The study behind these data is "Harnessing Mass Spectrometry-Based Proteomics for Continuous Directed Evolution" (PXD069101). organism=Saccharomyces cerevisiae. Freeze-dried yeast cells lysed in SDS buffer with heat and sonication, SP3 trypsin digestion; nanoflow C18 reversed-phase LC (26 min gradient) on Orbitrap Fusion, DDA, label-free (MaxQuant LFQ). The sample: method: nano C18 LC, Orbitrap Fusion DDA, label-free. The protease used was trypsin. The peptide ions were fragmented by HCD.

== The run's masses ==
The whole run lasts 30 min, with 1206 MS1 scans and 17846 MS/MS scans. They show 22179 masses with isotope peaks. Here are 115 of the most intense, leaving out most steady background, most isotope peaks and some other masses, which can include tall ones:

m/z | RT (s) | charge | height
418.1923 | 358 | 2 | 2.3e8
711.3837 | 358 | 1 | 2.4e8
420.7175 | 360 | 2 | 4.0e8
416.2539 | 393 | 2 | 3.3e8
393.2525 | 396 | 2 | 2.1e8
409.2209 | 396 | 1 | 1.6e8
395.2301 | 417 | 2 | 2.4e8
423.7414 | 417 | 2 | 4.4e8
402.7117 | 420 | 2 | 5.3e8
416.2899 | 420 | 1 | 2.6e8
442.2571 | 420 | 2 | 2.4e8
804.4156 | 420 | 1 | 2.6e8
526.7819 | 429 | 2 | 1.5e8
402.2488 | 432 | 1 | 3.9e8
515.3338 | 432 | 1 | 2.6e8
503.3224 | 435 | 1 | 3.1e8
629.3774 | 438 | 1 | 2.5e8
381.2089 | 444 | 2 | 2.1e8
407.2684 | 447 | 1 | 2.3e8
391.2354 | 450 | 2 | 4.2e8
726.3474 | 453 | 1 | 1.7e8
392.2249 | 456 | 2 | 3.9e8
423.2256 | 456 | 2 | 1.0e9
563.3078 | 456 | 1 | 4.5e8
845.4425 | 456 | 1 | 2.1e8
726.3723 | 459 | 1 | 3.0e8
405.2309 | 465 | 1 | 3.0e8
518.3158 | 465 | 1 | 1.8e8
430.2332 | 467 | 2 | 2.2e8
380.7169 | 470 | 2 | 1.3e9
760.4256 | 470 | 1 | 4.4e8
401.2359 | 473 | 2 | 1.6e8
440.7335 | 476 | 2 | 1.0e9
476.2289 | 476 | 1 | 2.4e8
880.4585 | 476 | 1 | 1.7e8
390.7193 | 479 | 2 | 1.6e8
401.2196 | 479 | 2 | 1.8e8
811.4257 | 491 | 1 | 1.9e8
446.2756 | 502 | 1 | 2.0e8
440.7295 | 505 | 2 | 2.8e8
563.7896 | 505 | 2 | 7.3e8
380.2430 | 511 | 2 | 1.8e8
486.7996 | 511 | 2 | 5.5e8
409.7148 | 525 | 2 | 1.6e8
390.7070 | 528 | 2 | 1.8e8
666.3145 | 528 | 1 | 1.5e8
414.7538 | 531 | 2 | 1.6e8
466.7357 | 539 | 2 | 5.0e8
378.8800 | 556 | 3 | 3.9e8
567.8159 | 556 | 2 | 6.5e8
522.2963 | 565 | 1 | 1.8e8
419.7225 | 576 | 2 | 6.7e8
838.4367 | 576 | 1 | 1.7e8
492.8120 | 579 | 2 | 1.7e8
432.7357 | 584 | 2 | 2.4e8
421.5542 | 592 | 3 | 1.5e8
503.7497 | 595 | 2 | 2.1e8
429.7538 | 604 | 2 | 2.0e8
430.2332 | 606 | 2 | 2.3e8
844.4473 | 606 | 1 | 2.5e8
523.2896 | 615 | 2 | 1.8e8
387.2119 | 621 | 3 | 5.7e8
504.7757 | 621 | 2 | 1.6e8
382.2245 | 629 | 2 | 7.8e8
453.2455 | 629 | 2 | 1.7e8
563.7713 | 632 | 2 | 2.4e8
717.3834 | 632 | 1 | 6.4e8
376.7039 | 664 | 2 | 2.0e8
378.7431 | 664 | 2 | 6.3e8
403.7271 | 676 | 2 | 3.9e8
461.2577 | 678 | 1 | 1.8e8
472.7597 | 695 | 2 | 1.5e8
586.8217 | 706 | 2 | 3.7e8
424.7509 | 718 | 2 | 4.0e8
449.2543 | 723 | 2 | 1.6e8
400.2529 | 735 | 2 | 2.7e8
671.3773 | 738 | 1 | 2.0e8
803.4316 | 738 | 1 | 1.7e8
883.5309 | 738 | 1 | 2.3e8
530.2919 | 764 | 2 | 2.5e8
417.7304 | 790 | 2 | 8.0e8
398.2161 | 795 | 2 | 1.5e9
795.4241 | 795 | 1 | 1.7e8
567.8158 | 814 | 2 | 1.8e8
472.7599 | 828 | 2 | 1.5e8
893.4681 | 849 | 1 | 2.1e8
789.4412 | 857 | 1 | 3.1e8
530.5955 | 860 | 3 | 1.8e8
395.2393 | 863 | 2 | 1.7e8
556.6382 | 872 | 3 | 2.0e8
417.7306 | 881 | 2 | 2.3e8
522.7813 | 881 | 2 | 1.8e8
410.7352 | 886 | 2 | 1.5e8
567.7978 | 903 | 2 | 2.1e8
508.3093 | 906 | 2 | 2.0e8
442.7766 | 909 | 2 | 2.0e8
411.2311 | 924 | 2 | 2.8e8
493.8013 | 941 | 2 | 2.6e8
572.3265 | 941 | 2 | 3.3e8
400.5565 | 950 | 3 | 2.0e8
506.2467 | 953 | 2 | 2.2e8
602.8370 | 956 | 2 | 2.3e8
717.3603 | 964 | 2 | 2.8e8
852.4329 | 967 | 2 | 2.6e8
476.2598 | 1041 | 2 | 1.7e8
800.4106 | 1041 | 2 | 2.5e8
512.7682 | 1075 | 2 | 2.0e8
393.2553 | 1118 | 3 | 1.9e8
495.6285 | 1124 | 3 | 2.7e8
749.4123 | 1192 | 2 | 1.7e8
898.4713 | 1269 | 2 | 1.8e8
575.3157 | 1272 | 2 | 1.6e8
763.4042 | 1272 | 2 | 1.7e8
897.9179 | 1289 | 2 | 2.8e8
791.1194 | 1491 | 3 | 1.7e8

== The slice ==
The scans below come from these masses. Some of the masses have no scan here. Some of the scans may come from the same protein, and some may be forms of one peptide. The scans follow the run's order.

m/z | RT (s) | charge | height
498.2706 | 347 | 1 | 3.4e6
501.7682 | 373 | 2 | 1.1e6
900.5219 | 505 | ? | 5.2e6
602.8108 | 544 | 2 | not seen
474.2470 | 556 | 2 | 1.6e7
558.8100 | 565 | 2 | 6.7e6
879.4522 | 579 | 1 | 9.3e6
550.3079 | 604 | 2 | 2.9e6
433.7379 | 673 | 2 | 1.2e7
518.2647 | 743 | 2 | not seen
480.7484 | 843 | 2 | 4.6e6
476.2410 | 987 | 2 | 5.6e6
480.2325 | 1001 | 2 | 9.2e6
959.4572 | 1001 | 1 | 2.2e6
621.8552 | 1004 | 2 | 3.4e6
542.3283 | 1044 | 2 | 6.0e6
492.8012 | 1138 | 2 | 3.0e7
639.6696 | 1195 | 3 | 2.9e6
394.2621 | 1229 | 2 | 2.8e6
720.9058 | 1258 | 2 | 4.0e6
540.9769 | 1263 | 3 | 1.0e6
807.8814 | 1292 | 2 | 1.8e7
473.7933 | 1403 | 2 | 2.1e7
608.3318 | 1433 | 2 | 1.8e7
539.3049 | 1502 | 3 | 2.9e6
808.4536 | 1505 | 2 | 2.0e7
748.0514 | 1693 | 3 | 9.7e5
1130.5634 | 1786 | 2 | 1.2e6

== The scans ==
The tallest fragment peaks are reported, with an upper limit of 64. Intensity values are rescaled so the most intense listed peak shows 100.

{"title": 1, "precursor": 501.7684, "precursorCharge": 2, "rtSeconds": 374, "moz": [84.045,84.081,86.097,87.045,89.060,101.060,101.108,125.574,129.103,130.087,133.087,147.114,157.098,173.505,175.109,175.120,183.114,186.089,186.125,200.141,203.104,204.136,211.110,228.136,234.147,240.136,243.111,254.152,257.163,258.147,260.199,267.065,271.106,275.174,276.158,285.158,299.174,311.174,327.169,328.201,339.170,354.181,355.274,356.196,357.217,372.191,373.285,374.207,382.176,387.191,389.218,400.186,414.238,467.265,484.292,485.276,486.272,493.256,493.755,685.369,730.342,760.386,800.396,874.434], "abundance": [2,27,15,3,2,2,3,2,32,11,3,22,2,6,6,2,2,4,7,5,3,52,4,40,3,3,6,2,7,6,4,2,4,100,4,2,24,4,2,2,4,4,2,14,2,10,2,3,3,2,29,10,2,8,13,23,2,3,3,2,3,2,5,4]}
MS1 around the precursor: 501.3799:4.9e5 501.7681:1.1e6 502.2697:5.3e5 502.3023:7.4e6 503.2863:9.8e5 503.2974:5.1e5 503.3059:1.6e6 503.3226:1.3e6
Fragment ions: 147.114 y1 | 276.158 y2 | 760.386 y6 | 874.434 y7 | 129.103 y1-H2O | 130.087 y1-NH3 | 258.147 y2-H2O | 387.191 y3-H2O | 101.108 a1 | 493.256 parent-NH3 2+ | 84.045 immonium E-H2O | 84.081 immonium K-NH3 | 86.097 immonium L/I | 493.755 parent-NH3 2+ isotope
Call: KNNQIEEK
Estimated confidence: 90%
Source protein: Nuclear segregation protein BFR1 (BFR1, P38934)

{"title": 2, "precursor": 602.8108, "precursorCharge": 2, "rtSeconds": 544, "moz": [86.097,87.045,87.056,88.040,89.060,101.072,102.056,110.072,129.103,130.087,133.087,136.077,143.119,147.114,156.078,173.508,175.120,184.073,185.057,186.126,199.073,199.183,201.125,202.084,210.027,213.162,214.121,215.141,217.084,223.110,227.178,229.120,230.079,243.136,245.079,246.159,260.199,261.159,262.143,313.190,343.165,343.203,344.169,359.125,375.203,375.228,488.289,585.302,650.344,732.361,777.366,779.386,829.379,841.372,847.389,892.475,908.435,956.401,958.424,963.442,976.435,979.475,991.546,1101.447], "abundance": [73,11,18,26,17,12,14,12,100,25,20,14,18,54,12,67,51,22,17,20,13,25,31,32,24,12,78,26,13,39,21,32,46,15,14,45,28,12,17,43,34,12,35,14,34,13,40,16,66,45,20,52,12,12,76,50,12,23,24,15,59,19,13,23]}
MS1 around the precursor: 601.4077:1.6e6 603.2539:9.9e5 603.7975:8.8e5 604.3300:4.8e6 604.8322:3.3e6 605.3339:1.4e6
Fragment ions: 147.114 y1 | 963.442 y8 | 129.103 y1-H2O | 130.087 y1-NH3 | 86.097 immonium L/I | 87.056 immonium N | 88.040 immonium D | 102.056 immonium E
Call: KLDDLEENTK
Estimated confidence: 60%
Source protein: Vacuolar transporter chaperone 3 complex subunit 3 (VTC3, Q02725), if the peptide is right

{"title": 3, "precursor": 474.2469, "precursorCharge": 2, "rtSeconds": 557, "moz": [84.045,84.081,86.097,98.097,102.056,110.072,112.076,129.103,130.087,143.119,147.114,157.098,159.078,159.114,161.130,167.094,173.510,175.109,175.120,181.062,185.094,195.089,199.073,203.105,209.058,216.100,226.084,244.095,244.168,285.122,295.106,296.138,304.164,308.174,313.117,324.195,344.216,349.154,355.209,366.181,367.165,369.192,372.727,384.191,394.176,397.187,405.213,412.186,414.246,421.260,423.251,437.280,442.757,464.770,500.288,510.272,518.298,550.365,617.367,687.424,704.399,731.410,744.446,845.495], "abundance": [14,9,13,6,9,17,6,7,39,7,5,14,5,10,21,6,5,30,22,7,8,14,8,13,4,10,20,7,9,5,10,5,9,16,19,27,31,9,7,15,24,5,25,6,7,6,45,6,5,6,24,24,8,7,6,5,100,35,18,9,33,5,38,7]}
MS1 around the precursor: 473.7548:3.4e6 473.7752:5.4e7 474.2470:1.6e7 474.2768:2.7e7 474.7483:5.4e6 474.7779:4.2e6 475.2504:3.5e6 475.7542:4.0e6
Fragment ions: 175.120 y1 | 304.164 y2 | 405.213 y3 | 518.298 y4 | 617.367 y5 | 704.399 y6 | 244.095 b2 | 500.288 y4-H2O | 226.084 b2-H2O | 313.117 b3-H2O | 412.186 b4-H2O | 102.056 a1 | 216.100 a2 | 84.045 immonium E-H2O | 86.097 immonium L/I
Call: ENSVLTER
Estimated confidence: 99%
Source protein: Acetyl-CoA carboxylase (ACC1, Q00955)

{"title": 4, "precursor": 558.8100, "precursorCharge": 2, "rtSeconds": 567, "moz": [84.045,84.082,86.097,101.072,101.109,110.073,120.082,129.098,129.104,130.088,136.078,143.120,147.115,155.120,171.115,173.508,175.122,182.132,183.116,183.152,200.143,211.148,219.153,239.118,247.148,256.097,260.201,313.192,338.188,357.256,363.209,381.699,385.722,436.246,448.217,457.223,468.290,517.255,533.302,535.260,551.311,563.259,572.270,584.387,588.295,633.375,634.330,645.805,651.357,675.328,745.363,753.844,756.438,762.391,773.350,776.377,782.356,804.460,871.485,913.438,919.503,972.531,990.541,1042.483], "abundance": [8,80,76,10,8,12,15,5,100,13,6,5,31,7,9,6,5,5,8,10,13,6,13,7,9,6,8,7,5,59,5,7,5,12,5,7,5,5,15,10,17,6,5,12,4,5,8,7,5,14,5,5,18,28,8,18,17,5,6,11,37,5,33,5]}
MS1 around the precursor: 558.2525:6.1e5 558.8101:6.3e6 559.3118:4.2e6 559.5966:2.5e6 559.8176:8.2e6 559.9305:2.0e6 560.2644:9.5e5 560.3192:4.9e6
Fragment ions: 147.115 y1 | 436.246 y4 | 533.302 y5 | 247.148 b2 | 129.104 y1-H2O | 130.088 y1-NH3 | 219.153 a2 | 84.082 immonium K-NH3 | 101.109 immonium K | 110.073 immonium H | 120.082 immonium F
Call: FVTHVPSTTK
Estimated confidence: 90%
Source protein: Sulfite reductase [NADPH] flavoprotein component (MET10, P39692)

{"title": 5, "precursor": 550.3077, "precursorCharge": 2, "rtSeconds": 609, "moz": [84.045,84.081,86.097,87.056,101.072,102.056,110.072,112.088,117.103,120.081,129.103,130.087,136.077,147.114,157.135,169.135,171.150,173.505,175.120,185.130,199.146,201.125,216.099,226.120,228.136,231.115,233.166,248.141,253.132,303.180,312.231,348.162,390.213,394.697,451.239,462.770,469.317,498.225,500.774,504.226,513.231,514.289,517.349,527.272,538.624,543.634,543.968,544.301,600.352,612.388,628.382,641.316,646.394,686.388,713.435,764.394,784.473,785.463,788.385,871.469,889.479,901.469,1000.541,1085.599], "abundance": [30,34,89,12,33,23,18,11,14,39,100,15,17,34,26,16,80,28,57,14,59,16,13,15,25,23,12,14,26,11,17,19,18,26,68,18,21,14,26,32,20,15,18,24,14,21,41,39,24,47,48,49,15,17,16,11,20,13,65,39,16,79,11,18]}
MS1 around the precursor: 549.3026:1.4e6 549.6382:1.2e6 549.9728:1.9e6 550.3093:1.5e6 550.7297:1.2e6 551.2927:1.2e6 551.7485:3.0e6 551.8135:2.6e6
Fragment ions: 175.120 y1 | 303.180 y2 | 390.213 y3 | 527.272 y4 | 641.316 y5 | 788.385 y6 | 394.697 y6 2+ | 901.469 y7 | 451.239 y7 2+ | 1000.541 y8 | 500.774 y8 2+ | 199.146 b2 | 312.231 b3 | 171.150 a2 | 84.045 immonium Q-NH3 | 86.097 immonium L/I | 87.056 immonium N | 101.072 immonium Q | 110.072 immonium H | 112.088 immonium R-NH3 | 120.081 immonium F
Call: VVLFNHSQR
Estimated confidence: 99%
Source protein: Deoxyuridine 5'-triphosphate nucleotidohydrolase (DUT1, P33317)

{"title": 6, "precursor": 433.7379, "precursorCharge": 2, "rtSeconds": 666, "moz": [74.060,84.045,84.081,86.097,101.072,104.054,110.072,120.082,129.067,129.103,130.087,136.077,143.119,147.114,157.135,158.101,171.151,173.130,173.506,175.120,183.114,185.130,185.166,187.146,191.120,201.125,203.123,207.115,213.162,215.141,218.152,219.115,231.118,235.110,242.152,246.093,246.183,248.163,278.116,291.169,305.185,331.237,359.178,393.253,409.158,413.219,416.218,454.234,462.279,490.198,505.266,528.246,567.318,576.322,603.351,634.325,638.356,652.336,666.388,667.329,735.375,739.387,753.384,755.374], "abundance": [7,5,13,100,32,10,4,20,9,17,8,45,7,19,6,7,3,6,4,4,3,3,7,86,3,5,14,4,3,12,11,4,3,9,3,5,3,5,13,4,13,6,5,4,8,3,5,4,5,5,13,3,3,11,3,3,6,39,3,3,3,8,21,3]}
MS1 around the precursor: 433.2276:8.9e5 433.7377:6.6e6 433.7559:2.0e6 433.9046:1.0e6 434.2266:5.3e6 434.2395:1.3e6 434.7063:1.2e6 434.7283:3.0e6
Fragment ions: 147.114 y1 | 248.163 y2 | 305.185 y3 | 505.266 y5 | 652.336 y6 | 215.141 b2 | 129.103 y1-H2O | 130.087 y1-NH3 | 416.218 y4-H2O | 634.325 y6-H2O | 74.060 a1 | 187.146 a2 | 191.120 FA-CO internal | 219.115 FA internal | 84.045 immonium E-H2O | 84.081 immonium K-NH3 | 86.097 immonium L/I | 120.082 immonium F
Call: TLFAEGTK
Estimated confidence: 98%
Source protein: Endochitinase (CTS1, P29029)
Apparently also in the isolation window: GAYNMIAK, 2+, precursor 434.23. Ions: 129.067 b2 | 218.152 y2 | 331.237 y3 | 462.279 y4 | 576.322 y5 | 739.387 y6

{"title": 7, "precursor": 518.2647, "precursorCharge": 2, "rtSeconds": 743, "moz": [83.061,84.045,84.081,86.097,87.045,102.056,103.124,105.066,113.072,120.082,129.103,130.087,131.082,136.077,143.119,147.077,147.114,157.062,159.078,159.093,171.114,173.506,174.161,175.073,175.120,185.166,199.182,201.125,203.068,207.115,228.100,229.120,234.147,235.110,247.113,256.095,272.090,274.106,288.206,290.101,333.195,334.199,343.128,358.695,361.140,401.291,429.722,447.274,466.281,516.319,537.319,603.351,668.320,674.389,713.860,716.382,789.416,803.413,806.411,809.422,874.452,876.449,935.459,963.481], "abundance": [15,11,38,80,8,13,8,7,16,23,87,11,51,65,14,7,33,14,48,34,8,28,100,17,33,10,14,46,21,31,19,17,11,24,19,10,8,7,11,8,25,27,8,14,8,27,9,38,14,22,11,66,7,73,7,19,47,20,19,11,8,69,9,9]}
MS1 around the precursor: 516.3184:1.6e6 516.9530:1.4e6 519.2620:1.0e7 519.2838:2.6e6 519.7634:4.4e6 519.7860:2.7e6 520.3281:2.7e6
Fragment ions: -
Call: not identified

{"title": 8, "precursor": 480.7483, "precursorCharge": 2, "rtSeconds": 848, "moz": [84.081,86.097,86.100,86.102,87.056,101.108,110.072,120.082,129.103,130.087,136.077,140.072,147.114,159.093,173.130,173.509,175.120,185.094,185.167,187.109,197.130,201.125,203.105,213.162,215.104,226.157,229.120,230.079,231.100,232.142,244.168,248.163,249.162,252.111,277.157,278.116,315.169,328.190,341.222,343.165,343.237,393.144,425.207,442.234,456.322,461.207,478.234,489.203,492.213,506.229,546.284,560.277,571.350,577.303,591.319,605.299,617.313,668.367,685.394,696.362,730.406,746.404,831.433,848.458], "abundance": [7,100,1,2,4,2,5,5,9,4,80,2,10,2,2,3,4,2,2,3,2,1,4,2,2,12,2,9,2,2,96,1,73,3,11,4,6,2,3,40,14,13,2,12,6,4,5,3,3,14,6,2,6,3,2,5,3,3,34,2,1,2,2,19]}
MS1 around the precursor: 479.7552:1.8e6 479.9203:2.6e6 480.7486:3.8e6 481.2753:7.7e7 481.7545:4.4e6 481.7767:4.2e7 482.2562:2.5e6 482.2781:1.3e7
Fragment ions: 147.114 y1 | 248.163 y2 | 617.313 y5 | 231.100 b2 | 129.103 y1-H2O | 130.087 y1-NH3 | 203.105 a2 | 84.081 immonium K-NH3 | 86.097 immonium L/I | 101.108 immonium K | 110.072 immonium H
Call: ETLTMHTK
Estimated confidence: 60%
Source protein: Large ribosomal subunit protein eL32 (RPL32, P38061), if the peptide is right

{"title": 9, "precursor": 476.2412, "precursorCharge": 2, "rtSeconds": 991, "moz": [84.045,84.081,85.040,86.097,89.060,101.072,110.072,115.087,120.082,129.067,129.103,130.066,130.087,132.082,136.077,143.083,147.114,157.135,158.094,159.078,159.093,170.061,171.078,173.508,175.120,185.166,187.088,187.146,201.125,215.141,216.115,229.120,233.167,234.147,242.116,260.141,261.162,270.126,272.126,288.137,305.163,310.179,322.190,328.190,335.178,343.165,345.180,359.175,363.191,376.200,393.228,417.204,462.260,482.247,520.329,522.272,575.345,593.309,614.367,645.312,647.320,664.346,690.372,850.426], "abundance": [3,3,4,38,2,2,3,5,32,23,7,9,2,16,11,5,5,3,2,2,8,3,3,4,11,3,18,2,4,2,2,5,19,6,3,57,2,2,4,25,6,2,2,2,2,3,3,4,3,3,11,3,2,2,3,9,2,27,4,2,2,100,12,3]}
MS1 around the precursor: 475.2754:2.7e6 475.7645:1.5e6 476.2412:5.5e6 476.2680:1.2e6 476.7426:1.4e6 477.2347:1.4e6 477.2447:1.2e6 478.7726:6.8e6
Fragment ions: -
Call: no confident match

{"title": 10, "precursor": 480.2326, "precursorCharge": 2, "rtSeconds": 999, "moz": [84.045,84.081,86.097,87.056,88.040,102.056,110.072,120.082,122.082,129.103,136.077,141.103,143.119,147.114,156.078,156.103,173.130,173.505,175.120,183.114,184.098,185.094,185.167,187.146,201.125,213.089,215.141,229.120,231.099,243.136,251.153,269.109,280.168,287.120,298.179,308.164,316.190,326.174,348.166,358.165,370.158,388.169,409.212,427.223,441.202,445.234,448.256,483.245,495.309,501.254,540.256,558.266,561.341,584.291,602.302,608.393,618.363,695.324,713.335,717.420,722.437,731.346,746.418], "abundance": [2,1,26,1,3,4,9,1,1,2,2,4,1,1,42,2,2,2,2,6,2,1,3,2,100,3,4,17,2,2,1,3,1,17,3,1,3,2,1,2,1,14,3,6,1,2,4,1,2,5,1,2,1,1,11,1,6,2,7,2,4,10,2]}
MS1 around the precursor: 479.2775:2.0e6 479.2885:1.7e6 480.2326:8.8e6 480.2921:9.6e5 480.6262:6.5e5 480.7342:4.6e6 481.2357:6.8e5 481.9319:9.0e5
Fragment ions: 156.078 y1 | 287.120 y2 | 388.169 y3 | 501.254 y4 | 602.302 y5 | 731.346 y6 | 229.120 b2 | 358.165 b3 | 269.109 y2-H2O | 370.158 y3-H2O | 483.245 y4-H2O | 584.291 y5-H2O | 713.335 y6-H2O | 441.202 b4-H2O | 88.040 a1 | 201.125 a2 | 187.146 TL-CO internal | 213.089 ET-H2O internal | 215.141 TL internal | 231.099 ET internal | 243.136 LE internal | 298.179 TLT-H2O internal | 316.190 TLT internal | 445.234 ETLT internal | 84.045 immonium E-H2O | 86.097 immonium L/I | 102.056 immonium E | 110.072 immonium H
Call: DLETLTMH
Estimated confidence: 99%
Source protein: Large ribosomal subunit protein eL32 (RPL32, P38061)

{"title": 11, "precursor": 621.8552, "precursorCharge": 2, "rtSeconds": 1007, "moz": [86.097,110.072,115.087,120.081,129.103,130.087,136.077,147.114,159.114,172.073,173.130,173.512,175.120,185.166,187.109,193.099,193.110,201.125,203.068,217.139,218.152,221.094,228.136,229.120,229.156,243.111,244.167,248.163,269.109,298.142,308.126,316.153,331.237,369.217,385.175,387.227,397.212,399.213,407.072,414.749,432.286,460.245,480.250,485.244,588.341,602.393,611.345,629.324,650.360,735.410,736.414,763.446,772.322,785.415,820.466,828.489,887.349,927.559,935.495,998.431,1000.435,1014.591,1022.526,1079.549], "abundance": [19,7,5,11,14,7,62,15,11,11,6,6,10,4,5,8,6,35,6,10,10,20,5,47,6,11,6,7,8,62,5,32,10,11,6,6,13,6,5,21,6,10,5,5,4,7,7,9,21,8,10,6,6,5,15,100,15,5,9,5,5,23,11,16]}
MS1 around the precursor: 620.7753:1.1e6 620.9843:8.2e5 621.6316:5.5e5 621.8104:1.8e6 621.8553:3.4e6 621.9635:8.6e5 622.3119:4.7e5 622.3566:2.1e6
Fragment ions: 147.114 y1 | 218.152 y2 | 331.237 y3 | 602.393 y6 | 828.489 y8 | 414.749 y8 2+ | 927.559 y9 | 1014.591 y10 | 229.120 b2 | 316.153 b3 | 129.103 y1-H2O | 130.087 y1-NH3 | 298.142 b3-H2O | 397.212 b4-H2O | 201.125 a2 | 159.114 SV-CO internal | 187.109 SV internal | 385.175 PEAS internal | 611.345 PEASIL internal | 86.097 immonium L/I
Call: VESVPEASILAK
Estimated confidence: 99%
Source protein: Sulfite reductase [NADPH] flavoprotein component (MET10, P39692)

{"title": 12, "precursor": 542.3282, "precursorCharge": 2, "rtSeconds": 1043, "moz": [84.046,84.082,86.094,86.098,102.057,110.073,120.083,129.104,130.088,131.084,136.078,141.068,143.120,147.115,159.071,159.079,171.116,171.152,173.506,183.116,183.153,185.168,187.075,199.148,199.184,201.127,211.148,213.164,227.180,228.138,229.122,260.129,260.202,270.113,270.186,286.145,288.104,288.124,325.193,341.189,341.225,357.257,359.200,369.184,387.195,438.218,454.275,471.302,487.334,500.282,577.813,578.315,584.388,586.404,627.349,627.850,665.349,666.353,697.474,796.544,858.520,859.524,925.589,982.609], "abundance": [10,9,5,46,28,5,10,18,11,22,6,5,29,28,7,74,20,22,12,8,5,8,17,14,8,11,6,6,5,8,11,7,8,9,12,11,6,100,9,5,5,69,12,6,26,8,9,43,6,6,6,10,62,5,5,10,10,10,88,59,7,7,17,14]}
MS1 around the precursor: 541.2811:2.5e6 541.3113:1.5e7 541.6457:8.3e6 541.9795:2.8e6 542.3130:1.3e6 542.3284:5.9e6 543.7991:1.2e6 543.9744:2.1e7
Fragment ions: 147.115 y1 | 260.202 y2 | 357.257 y3 | 471.302 y4 | 584.388 y5 | 697.474 y6 | 796.544 y7 | 925.589 y8 | 982.609 y9 | 159.079 b2 | 288.124 b3 | 387.195 b4 | 500.282 b5 | 129.104 y1-H2O | 130.088 y1-NH3 | 454.275 y4-NH3 | 141.068 b2-H2O | 270.113 b3-H2O | 369.184 b4-H2O | 131.084 a2 | 260.129 a3 | 359.200 a4 | 183.153 PL-CO internal | 185.168 VI-CO internal | 187.075 GE internal | 199.184 II-CO internal | 201.127 EV-CO internal | 211.148 PL internal | 213.164 VI internal | 227.180 II internal | 228.138 IN internal | 229.122 EV internal | 286.145 GEV internal | 325.193 INP internal | 341.225 IIN internal | 84.046 immonium E-H2O | 84.082 immonium K-NH3 | 86.098 immonium L/I | 102.057 immonium E
Call: TGEVIINPLK
Estimated confidence: 99%
Source protein: Valine--tRNA ligase, mitochondrial (VAS1, P07806)

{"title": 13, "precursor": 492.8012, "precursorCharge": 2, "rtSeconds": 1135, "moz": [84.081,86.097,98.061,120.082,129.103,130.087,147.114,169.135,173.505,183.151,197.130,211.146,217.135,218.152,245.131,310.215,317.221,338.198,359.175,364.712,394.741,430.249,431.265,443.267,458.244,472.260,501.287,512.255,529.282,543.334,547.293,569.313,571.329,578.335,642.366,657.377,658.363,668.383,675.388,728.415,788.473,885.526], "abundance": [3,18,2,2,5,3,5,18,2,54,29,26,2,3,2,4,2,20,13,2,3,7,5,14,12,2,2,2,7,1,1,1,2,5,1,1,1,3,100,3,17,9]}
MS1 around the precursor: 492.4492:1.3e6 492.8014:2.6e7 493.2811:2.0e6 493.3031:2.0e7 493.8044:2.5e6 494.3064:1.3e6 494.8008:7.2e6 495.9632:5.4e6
Fragment ions: 147.114 y1 | 218.152 y2 | 317.221 y3 | 431.265 y4 | 578.335 y5 | 675.388 y6 | 338.198 y6 2+ | 788.473 y7 | 394.741 y7 2+ | 885.526 y8 | 443.267 y8 2+ | 197.130 b2 | 310.215 b3 | 668.383 b6 | 129.103 y1-H2O | 130.087 y1-NH3 | 658.363 y6-NH3 | 169.135 a2 | 183.151 PL-CO internal | 211.146 PL internal | 217.135 PF-CO internal | 245.131 PF internal | 359.175 PFN internal | 458.244 PFNV internal | 472.260 LPFN internal | 529.282 PFNVA internal | 569.313 PLPFN internal | 84.081 immonium K-NH3 | 86.097 immonium L/I | 120.082 immonium F
Call: VPLPFNVAK
Estimated confidence: 99%
Source protein: Sulfite reductase [NADPH] flavoprotein component (MET10, P39692)

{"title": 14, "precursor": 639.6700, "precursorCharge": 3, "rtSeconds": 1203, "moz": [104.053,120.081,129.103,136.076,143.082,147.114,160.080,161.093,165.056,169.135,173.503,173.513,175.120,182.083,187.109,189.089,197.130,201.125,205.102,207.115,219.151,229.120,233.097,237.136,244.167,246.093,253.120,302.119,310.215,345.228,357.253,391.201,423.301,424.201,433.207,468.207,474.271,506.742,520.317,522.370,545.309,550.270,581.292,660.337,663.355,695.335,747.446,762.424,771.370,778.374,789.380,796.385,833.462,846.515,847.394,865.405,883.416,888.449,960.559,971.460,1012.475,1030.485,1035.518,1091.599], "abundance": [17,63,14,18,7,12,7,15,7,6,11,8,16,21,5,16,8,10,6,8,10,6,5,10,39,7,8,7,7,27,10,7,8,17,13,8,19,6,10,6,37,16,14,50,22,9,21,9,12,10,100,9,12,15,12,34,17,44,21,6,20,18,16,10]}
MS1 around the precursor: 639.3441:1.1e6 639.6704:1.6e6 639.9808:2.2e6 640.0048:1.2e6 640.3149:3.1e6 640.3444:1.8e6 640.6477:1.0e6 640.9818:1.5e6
Fragment ions: 147.114 y1 | 550.270 y6 | 663.355 y7 | 762.424 y8 | 833.462 y9 | 233.097 b2 | 971.460 b9 | 129.103 y1-H2O | 187.109 y4-NH3 2+ | 205.102 a2 | 104.053 immonium M
Call: MTAEKPDPTLAVICGAATK
Estimated confidence: 90%
Source protein: Acetyl-CoA carboxylase (ACC1, Q00955)

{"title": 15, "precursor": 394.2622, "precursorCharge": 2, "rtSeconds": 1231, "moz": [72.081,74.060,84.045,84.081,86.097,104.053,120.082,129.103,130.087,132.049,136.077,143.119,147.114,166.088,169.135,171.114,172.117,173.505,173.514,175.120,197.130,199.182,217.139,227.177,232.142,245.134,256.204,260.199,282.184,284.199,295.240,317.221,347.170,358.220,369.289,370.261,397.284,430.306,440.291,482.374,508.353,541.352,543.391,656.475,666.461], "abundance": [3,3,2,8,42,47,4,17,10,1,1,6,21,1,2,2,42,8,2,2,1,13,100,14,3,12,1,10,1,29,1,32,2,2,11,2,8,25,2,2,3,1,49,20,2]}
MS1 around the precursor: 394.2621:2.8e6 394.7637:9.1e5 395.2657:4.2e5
Fragment ions: 147.114 y1 | 260.199 y2 | 317.221 y3 | 430.306 y4 | 543.391 y5 | 656.475 y6 | 245.134 b2 | 358.220 b3 | 129.103 y1-H2O | 130.087 y1-NH3 | 217.139 a2 | 143.119 LG-CO internal | 171.114 LG internal | 199.182 IL-CO internal | 227.177 IL internal | 284.199 LLG internal | 397.284 ILLG internal | 84.081 immonium K-NH3 | 86.097 immonium L/I | 104.053 immonium M
Call: MILLGLK
Estimated confidence: 99%
Source protein: Valine--tRNA ligase, mitochondrial (VAS1, P07806)

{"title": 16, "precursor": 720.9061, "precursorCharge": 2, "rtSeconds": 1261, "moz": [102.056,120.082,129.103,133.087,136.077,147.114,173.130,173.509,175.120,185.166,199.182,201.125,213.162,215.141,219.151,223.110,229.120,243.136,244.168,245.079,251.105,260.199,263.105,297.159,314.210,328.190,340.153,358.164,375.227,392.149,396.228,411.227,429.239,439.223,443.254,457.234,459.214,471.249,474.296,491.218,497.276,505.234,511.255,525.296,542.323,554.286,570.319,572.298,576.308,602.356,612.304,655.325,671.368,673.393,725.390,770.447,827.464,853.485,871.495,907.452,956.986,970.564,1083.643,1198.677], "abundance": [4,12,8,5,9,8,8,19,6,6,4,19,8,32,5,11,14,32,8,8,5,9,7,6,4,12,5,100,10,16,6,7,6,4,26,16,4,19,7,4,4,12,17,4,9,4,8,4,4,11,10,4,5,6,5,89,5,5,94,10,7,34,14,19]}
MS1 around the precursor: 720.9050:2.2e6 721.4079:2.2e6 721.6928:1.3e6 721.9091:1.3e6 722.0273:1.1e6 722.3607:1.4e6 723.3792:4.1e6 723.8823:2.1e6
Fragment ions: 147.114 y1 | 260.199 y2 | 375.227 y3 | 474.296 y4 | 602.356 y6 | 673.393 y7 | 770.447 y8 | 871.495 y9 | 970.564 y10 | 1083.643 y11 | 542.323 y11 2+ | 1198.677 y12 | 243.136 b2 | 358.164 b3 | 471.249 b4 | 570.319 b5 | 671.368 b6 | 129.103 y1-H2O | 853.485 y9-H2O | 340.153 b3-H2O | 215.141 a2 | 443.254 a4 | 173.130 VT-CO internal | 185.166 LV-CO internal | 201.125 VT internal | 213.162 LV internal | 229.120 DL internal | 245.079 ED internal | 297.159 PAGA internal | 314.210 LVT internal | 328.190 DLV internal | 396.228 PAGAV internal | 429.239 DLVT internal | 457.234 EDLV internal | 511.255 PAGAVD internal | 102.056 immonium E
Call: LEDLVTPAGAVDLK
Estimated confidence: 99%
Source protein: Sulfite reductase [NADPH] flavoprotein component (MET10, P39692)

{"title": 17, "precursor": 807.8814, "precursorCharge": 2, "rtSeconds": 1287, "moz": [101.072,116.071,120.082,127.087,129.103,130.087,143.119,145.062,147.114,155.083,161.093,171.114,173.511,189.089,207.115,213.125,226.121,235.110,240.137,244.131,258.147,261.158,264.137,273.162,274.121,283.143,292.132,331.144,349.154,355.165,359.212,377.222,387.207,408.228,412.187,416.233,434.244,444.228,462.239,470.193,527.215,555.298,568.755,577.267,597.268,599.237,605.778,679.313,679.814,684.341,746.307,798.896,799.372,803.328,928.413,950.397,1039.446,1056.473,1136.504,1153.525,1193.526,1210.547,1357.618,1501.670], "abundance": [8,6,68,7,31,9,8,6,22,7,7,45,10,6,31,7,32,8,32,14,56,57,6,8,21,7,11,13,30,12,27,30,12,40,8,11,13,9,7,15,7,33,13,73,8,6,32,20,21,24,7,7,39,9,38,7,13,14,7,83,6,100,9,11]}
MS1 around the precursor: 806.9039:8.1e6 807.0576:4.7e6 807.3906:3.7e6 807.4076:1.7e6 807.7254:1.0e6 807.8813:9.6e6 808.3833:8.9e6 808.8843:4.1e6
Fragment ions: 147.114 y1 | 261.158 y2 | 408.228 y3 | 555.298 y4 | 684.341 y5 | 799.372 y6 | 928.413 y7 | 1056.473 y8 | 1153.525 y9 | 577.267 y9 2+ | 1210.547 y10 | 605.778 y10 2+ | 1357.618 y11 | 679.313 y11 2+ | 1501.670 y13 | 171.114 b2 | 258.147 b3 | 462.239 b5 | 129.103 y1-H2O | 130.087 y1-NH3 | 244.131 y2-NH3 | 1039.446 y8-NH3 | 1136.504 y9-NH3 | 568.755 y9-NH3 2+ | 1193.526 y10-NH3 | 597.268 y10-NH3 2+ | 240.137 b3-H2O | 387.207 b4-H2O | 444.228 b5-H2O | 143.119 a2 | 434.244 a5 | 127.087 GP-CO internal | 145.062 GS internal | 155.083 GP internal | 207.115 SF-CO internal | 226.121 PQ internal | 235.110 SF internal | 274.121 GSF-H2O internal | 283.143 GPQ internal | 292.132 GSF internal | 349.154 GSFG internal | 355.165 PQE internal | 412.187 GPQE internal | 470.193 PQED internal | 599.237 PQEDE internal | 746.307 PQEDEF internal | 101.072 immonium Q | 120.082 immonium F | 679.814 y11 2+ isotope
Call: IGSFGPQEDEFFNK
Estimated confidence: 99%
Source protein: Acetyl-CoA carboxylase (ACC1, Q00955)

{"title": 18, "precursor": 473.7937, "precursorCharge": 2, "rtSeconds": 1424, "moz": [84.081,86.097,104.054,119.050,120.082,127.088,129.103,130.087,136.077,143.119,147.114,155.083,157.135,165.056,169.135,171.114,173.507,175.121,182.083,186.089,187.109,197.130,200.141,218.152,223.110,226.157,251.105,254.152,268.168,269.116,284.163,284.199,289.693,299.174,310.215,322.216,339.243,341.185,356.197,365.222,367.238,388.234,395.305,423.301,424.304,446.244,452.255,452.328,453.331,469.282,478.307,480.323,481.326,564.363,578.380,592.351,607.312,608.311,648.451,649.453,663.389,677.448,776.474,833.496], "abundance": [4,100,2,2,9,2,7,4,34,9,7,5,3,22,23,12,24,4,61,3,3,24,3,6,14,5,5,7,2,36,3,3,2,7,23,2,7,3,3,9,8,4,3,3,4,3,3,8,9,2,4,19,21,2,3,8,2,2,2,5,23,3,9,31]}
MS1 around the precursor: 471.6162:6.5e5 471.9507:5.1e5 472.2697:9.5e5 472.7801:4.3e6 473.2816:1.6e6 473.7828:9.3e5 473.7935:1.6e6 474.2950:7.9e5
Fragment ions: 147.114 y1 | 218.152 y2 | 365.222 y3 | 478.307 y4 | 592.351 y5 | 663.389 y6 | 776.474 y7 | 833.496 y8 | 171.114 b2 | 284.199 b3 | 469.282 b5 | 129.103 y1-H2O | 130.087 y1-NH3 | 200.141 y2-H2O | 452.255 b5-NH3 | 143.119 a2 | 299.174 LAN internal | 356.197 GLAN internal | 446.244 ANLF internal | 84.081 immonium K-NH3 | 86.097 immonium L/I | 120.082 immonium F
Call: LGLANLFAK
Estimated confidence: 99%
Source protein: Importin beta SMX1 (SXM1, Q04175)

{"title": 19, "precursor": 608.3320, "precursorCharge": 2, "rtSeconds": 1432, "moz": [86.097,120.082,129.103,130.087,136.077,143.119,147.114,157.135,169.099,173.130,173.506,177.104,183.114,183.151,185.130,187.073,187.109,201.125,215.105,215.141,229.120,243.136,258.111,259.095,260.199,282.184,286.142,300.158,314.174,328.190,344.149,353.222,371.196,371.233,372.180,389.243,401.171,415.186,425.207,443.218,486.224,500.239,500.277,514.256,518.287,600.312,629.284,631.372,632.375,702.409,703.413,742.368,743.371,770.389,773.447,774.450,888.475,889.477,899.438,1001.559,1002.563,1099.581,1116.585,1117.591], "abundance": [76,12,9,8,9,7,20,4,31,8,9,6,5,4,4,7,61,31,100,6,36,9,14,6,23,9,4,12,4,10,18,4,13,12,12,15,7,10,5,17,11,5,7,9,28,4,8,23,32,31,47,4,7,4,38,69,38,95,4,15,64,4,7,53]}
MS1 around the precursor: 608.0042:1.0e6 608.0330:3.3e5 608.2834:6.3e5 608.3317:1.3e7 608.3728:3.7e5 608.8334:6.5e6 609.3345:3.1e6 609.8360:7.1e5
Fragment ions: 147.114 y1 | 260.199 y2 | 389.243 y3 | 518.287 y4 | 631.372 y5 | 702.409 y6 | 773.447 y7 | 888.475 y8 | 1001.559 y9 | 1116.585 y10 | 215.105 b2 | 328.190 b3 | 443.218 b4 | 514.256 b5 | 129.103 y1-H2O | 130.087 y1-NH3 | 371.233 y3-H2O | 500.277 y4-H2O | 425.207 b4-H2O | 187.109 a2 | 157.135 AI-CO internal | 185.130 AI internal | 187.073 DA internal | 201.125 DL-CO internal | 215.141 IE-CO internal | 229.120 DL internal | 243.136 IE internal | 258.111 DAA internal | 259.095 EE internal | 300.158 LDA internal | 314.174 AIE internal | 344.149 DLD internal | 371.196 LDAA internal | 372.180 IEE internal | 415.186 DLDA internal | 86.097 immonium L/I
Call: VDLDAAIEELK
Estimated confidence: 99%
Source protein: Sulfite reductase [NADPH] flavoprotein component (MET10, P39692)

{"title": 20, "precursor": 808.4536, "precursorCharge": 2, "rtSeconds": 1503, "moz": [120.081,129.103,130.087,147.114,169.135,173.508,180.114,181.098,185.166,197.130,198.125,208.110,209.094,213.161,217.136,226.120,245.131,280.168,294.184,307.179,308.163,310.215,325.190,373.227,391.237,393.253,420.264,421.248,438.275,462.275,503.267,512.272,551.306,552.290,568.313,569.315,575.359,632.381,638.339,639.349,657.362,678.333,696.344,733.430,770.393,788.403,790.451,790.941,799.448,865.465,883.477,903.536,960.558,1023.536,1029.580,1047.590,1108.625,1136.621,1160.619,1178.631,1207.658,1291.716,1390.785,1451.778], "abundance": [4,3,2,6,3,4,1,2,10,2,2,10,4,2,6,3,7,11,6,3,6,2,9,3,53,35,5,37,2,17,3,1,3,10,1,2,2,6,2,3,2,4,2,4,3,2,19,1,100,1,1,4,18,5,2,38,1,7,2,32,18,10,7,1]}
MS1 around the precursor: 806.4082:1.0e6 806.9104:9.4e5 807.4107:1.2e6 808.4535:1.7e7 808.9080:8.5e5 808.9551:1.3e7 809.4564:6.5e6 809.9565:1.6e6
Fragment ions: 147.114 y1 | 294.184 y2 | 391.237 y3 | 462.275 y4 | 575.359 y5 | 632.381 y6 | 733.430 y7 | 790.451 y8 | 903.536 y9 | 960.558 y10 | 1047.590 y11 | 1178.631 y12 | 1291.716 y13 | 1390.785 y14 | 226.120 b2 | 325.190 b3 | 438.275 b4 | 569.315 b5 | 883.477 b9 | 129.103 y1-H2O | 130.087 y1-NH3 | 373.227 y3-H2O | 1029.580 y11-H2O | 1160.619 y12-H2O | 208.110 b2-H2O | 209.094 b2-NH3 | 307.179 b3-H2O | 308.163 b3-NH3 | 420.264 b4-H2O | 421.248 b4-NH3 | 551.306 b5-H2O | 552.290 b5-NH3 | 638.339 b6-H2O | 696.344 b7-NH3 | 865.465 b9-H2O | 1023.536 b11-H2O | 1136.621 b12-H2O | 1207.658 b13-H2O | 1451.778 b15-H2O | 198.125 a2 | 799.448 parent-H2O 2+ | 169.135 PV-CO internal | 185.166 VI-CO internal | 197.130 PV internal | 213.161 VI internal | 217.136 PF-CO internal | 245.131 PF internal | 310.215 PVI internal | 120.081 immonium F
Call: QPVIMSGLGTGLAPFK
Estimated confidence: 99%
Source protein: Sulfite reductase [NADPH] flavoprotein component (MET10, P39692)

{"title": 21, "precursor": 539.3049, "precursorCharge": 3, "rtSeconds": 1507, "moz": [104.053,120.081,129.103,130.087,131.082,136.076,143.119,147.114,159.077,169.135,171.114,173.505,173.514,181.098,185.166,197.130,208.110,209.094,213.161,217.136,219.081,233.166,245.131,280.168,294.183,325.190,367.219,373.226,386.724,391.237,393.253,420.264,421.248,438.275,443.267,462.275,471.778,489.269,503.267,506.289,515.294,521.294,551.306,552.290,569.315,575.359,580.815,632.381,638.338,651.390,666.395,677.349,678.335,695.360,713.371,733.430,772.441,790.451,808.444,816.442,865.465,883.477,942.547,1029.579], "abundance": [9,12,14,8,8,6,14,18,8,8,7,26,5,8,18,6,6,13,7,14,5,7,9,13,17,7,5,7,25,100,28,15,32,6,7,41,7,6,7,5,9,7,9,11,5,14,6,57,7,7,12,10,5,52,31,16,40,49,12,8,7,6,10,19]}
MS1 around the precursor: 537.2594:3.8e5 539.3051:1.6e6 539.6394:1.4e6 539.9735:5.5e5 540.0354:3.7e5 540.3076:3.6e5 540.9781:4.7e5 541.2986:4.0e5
The same neutral mass as scan 20, in a different charge state and at about the same time. Shared peaks include that scan's y1, y2, y3, y4, y5, y6, y7 and y8.
Fragment ions: 147.114 y1 | 294.183 y2 | 391.237 y3 | 462.275 y4 | 575.359 y5 | 632.381 y6 | 733.430 y7 | 367.219 y7 2+ | 790.451 y8 | 325.190 b3 | 438.275 b4 | 569.315 b5 | 713.371 b7 | 883.477 b9 | 129.103 y1-H2O | 130.087 y1-NH3 | 373.226 y3-H2O | 772.441 y8-H2O | 386.724 y8-H2O 2+ | 443.267 y9-H2O 2+ | 942.547 y10-H2O | 471.778 y10-H2O 2+ | 1029.579 y11-H2O | 515.294 y11-H2O 2+ | 580.815 y12-H2O 2+ | 208.110 b2-H2O | 209.094 b2-NH3 | 420.264 b4-H2O | 421.248 b4-NH3 | 551.306 b5-H2O | 552.290 b5-NH3 | 638.338 b6-H2O | 695.360 b7-H2O | 808.444 b8-H2O | 865.465 b9-H2O | 131.082 GT-CO internal | 143.119 GL-CO internal | 159.077 GT internal | 169.135 PV-CO internal | 171.114 GL internal | 185.166 VI-CO internal | 197.130 PV internal | 213.161 VI internal | 217.136 PF-CO internal | 219.081 MS internal | 245.131 PF internal | 104.053 immonium M | 120.081 immonium F
Call: QPVIMSGLGTGLAPFK
Estimated confidence: 99%
Source protein: Sulfite reductase [NADPH] flavoprotein component (MET10, P39692)

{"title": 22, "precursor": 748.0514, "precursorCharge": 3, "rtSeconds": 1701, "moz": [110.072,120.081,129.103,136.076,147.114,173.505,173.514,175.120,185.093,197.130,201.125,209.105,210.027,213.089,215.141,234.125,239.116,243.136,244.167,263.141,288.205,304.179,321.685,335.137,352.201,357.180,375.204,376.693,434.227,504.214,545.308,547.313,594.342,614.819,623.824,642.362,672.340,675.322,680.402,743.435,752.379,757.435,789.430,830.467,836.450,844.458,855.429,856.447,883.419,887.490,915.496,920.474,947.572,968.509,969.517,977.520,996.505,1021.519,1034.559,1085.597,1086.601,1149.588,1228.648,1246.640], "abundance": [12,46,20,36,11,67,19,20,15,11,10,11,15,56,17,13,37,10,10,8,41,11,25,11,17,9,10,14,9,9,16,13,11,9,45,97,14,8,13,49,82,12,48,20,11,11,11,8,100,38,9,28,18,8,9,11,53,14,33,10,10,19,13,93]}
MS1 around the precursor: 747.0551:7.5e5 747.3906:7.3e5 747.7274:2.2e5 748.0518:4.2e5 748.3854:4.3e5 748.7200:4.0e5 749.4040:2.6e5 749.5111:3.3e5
Fragment ions: 147.114 y1 | 434.227 y4 | 547.313 y5 | 743.435 y7 | 830.467 y8 | 887.490 y9 | 1034.559 y10 | 1149.588 y11 | 1246.640 y12 | 623.824 y12 2+ | 209.105 b2 | 752.379 b7 | 376.693 b7 2+ | 883.419 b8 | 996.505 b9 | 129.103 y1-H2O | 614.819 y12-H2O 2+ | 304.179 b3-H2O | 855.429 a8 | 968.509 a9 | 185.093 SP internal | 197.130 PV internal | 213.089 PD internal | 215.141 IE-CO internal | 243.136 IE internal | 504.214 PDFGS internal | 675.322 PFEGML internal | 110.072 immonium H | 120.081 immonium F | 969.517 a9 isotope
Call: HALPFEGMLPDFGSPVIEGTK
Estimated confidence: 99%
Source protein: Acetyl-CoA carboxylase (ACC1, Q00955)

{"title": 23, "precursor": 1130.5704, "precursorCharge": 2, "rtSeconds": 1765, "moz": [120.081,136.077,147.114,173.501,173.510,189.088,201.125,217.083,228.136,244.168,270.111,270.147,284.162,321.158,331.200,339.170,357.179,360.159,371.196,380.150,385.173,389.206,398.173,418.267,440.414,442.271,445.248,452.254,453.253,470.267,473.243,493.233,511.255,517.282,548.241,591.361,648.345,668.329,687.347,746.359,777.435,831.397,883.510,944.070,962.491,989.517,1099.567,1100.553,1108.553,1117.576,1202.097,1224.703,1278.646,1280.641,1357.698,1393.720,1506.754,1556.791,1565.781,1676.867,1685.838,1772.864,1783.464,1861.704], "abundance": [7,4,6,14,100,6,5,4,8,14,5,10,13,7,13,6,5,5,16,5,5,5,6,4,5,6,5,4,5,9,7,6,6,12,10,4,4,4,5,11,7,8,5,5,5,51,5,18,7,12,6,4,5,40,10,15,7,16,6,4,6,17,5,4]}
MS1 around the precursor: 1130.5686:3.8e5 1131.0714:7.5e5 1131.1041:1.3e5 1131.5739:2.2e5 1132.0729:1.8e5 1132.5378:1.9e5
Fragment ions: 147.114 y1 | 244.168 y2 | 331.200 y3 | 517.282 y4 | 777.435 y6 | 989.517 y8 | 1117.576 y9 | 1280.641 y10 | 1393.720 y11 | 1556.791 y12 | 1685.838 y13 | 1772.864 y14 | 189.088 b2 | 389.206 b4 | 1099.567 y9-H2O | 1100.553 y9-NH3 | 284.162 b3-H2O | 371.196 b4-H2O | 470.267 b5-H2O | 962.491 b9-H2O | 201.125 SI internal | 217.083 SE internal | 360.159 PDF internal | 380.150 SEY internal | 473.243 PDFI internal | 493.233 SEYI internal | 746.359 PDFIWS internal | 120.081 immonium F | 136.077 immonium Y
Call: TSISVSEYIYQPDFIWSPK
Estimated confidence: 99%
Source protein: Sulfite reductase [NADPH] flavoprotein component (MET10, P39692)

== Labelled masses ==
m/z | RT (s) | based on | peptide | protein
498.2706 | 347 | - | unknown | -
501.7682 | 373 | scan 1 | KNNQIEEK | BFR1
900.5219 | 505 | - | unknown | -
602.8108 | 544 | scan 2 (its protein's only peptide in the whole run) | KLDDLEENTK (uncertain) | VTC3, if the peptide is right (rests on one peptide)
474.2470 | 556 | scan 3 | ENSVLTER | ACC1
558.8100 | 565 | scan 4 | FVTHVPSTTK | MET10
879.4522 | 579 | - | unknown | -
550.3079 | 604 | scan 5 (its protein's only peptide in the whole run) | VVLFNHSQR | DUT1 (rests on one peptide)
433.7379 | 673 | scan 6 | TLFAEGTK | CTS1
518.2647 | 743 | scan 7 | unknown | -
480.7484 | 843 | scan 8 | ETLTMHTK (uncertain) | RPL32, if the peptide is right
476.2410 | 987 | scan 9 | unknown | -
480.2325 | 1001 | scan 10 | DLETLTMH | RPL32
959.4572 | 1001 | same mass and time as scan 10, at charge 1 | DLETLTMH | RPL32
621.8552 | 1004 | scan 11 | VESVPEASILAK | MET10
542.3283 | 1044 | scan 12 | TGEVIINPLK | VAS1
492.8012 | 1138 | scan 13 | VPLPFNVAK | MET10
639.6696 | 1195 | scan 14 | MTAEKPDPTLAVICGAATK | ACC1
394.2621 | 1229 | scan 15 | MILLGLK | VAS1
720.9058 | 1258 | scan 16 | LEDLVTPAGAVDLK | MET10
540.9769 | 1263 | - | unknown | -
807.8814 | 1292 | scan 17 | IGSFGPQEDEFFNK | ACC1
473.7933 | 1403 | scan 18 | LGLANLFAK | SXM1
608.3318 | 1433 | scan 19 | VDLDAAIEELK | MET10
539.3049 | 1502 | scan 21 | QPVIMSGLGTGLAPFK | MET10
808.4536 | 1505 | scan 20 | QPVIMSGLGTGLAPFK | MET10
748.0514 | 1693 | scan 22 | HALPFEGMLPDFGSPVIEGTK | ACC1
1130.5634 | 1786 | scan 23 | TSISVSEYIYQPDFIWSPK | MET10

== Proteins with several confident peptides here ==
- Scans 3, 14, 17 and 22: 4 peptides of Acetyl-CoA carboxylase (ACC1, Q00955). These scans cover residues 570-588, 777-797, 1593-1606 and 1672-1679 of its 2233 residues.
- Scans 4, 11, 13, 16, 19, 20, 21 and 23: 7 peptides of Sulfite reductase [NADPH] flavoprotein component (MET10, P39692). These scans cover residues 201-212, 282-300, 331-349, 767-780, 883-898 and 1015-1025 of its 1035 residues.
- Scans 12 and 15: 2 peptides of Valine--tRNA ligase, mitochondrial (VAS1, P07806). These scans cover residues 60-69 and 674-680 of its 1104 residues.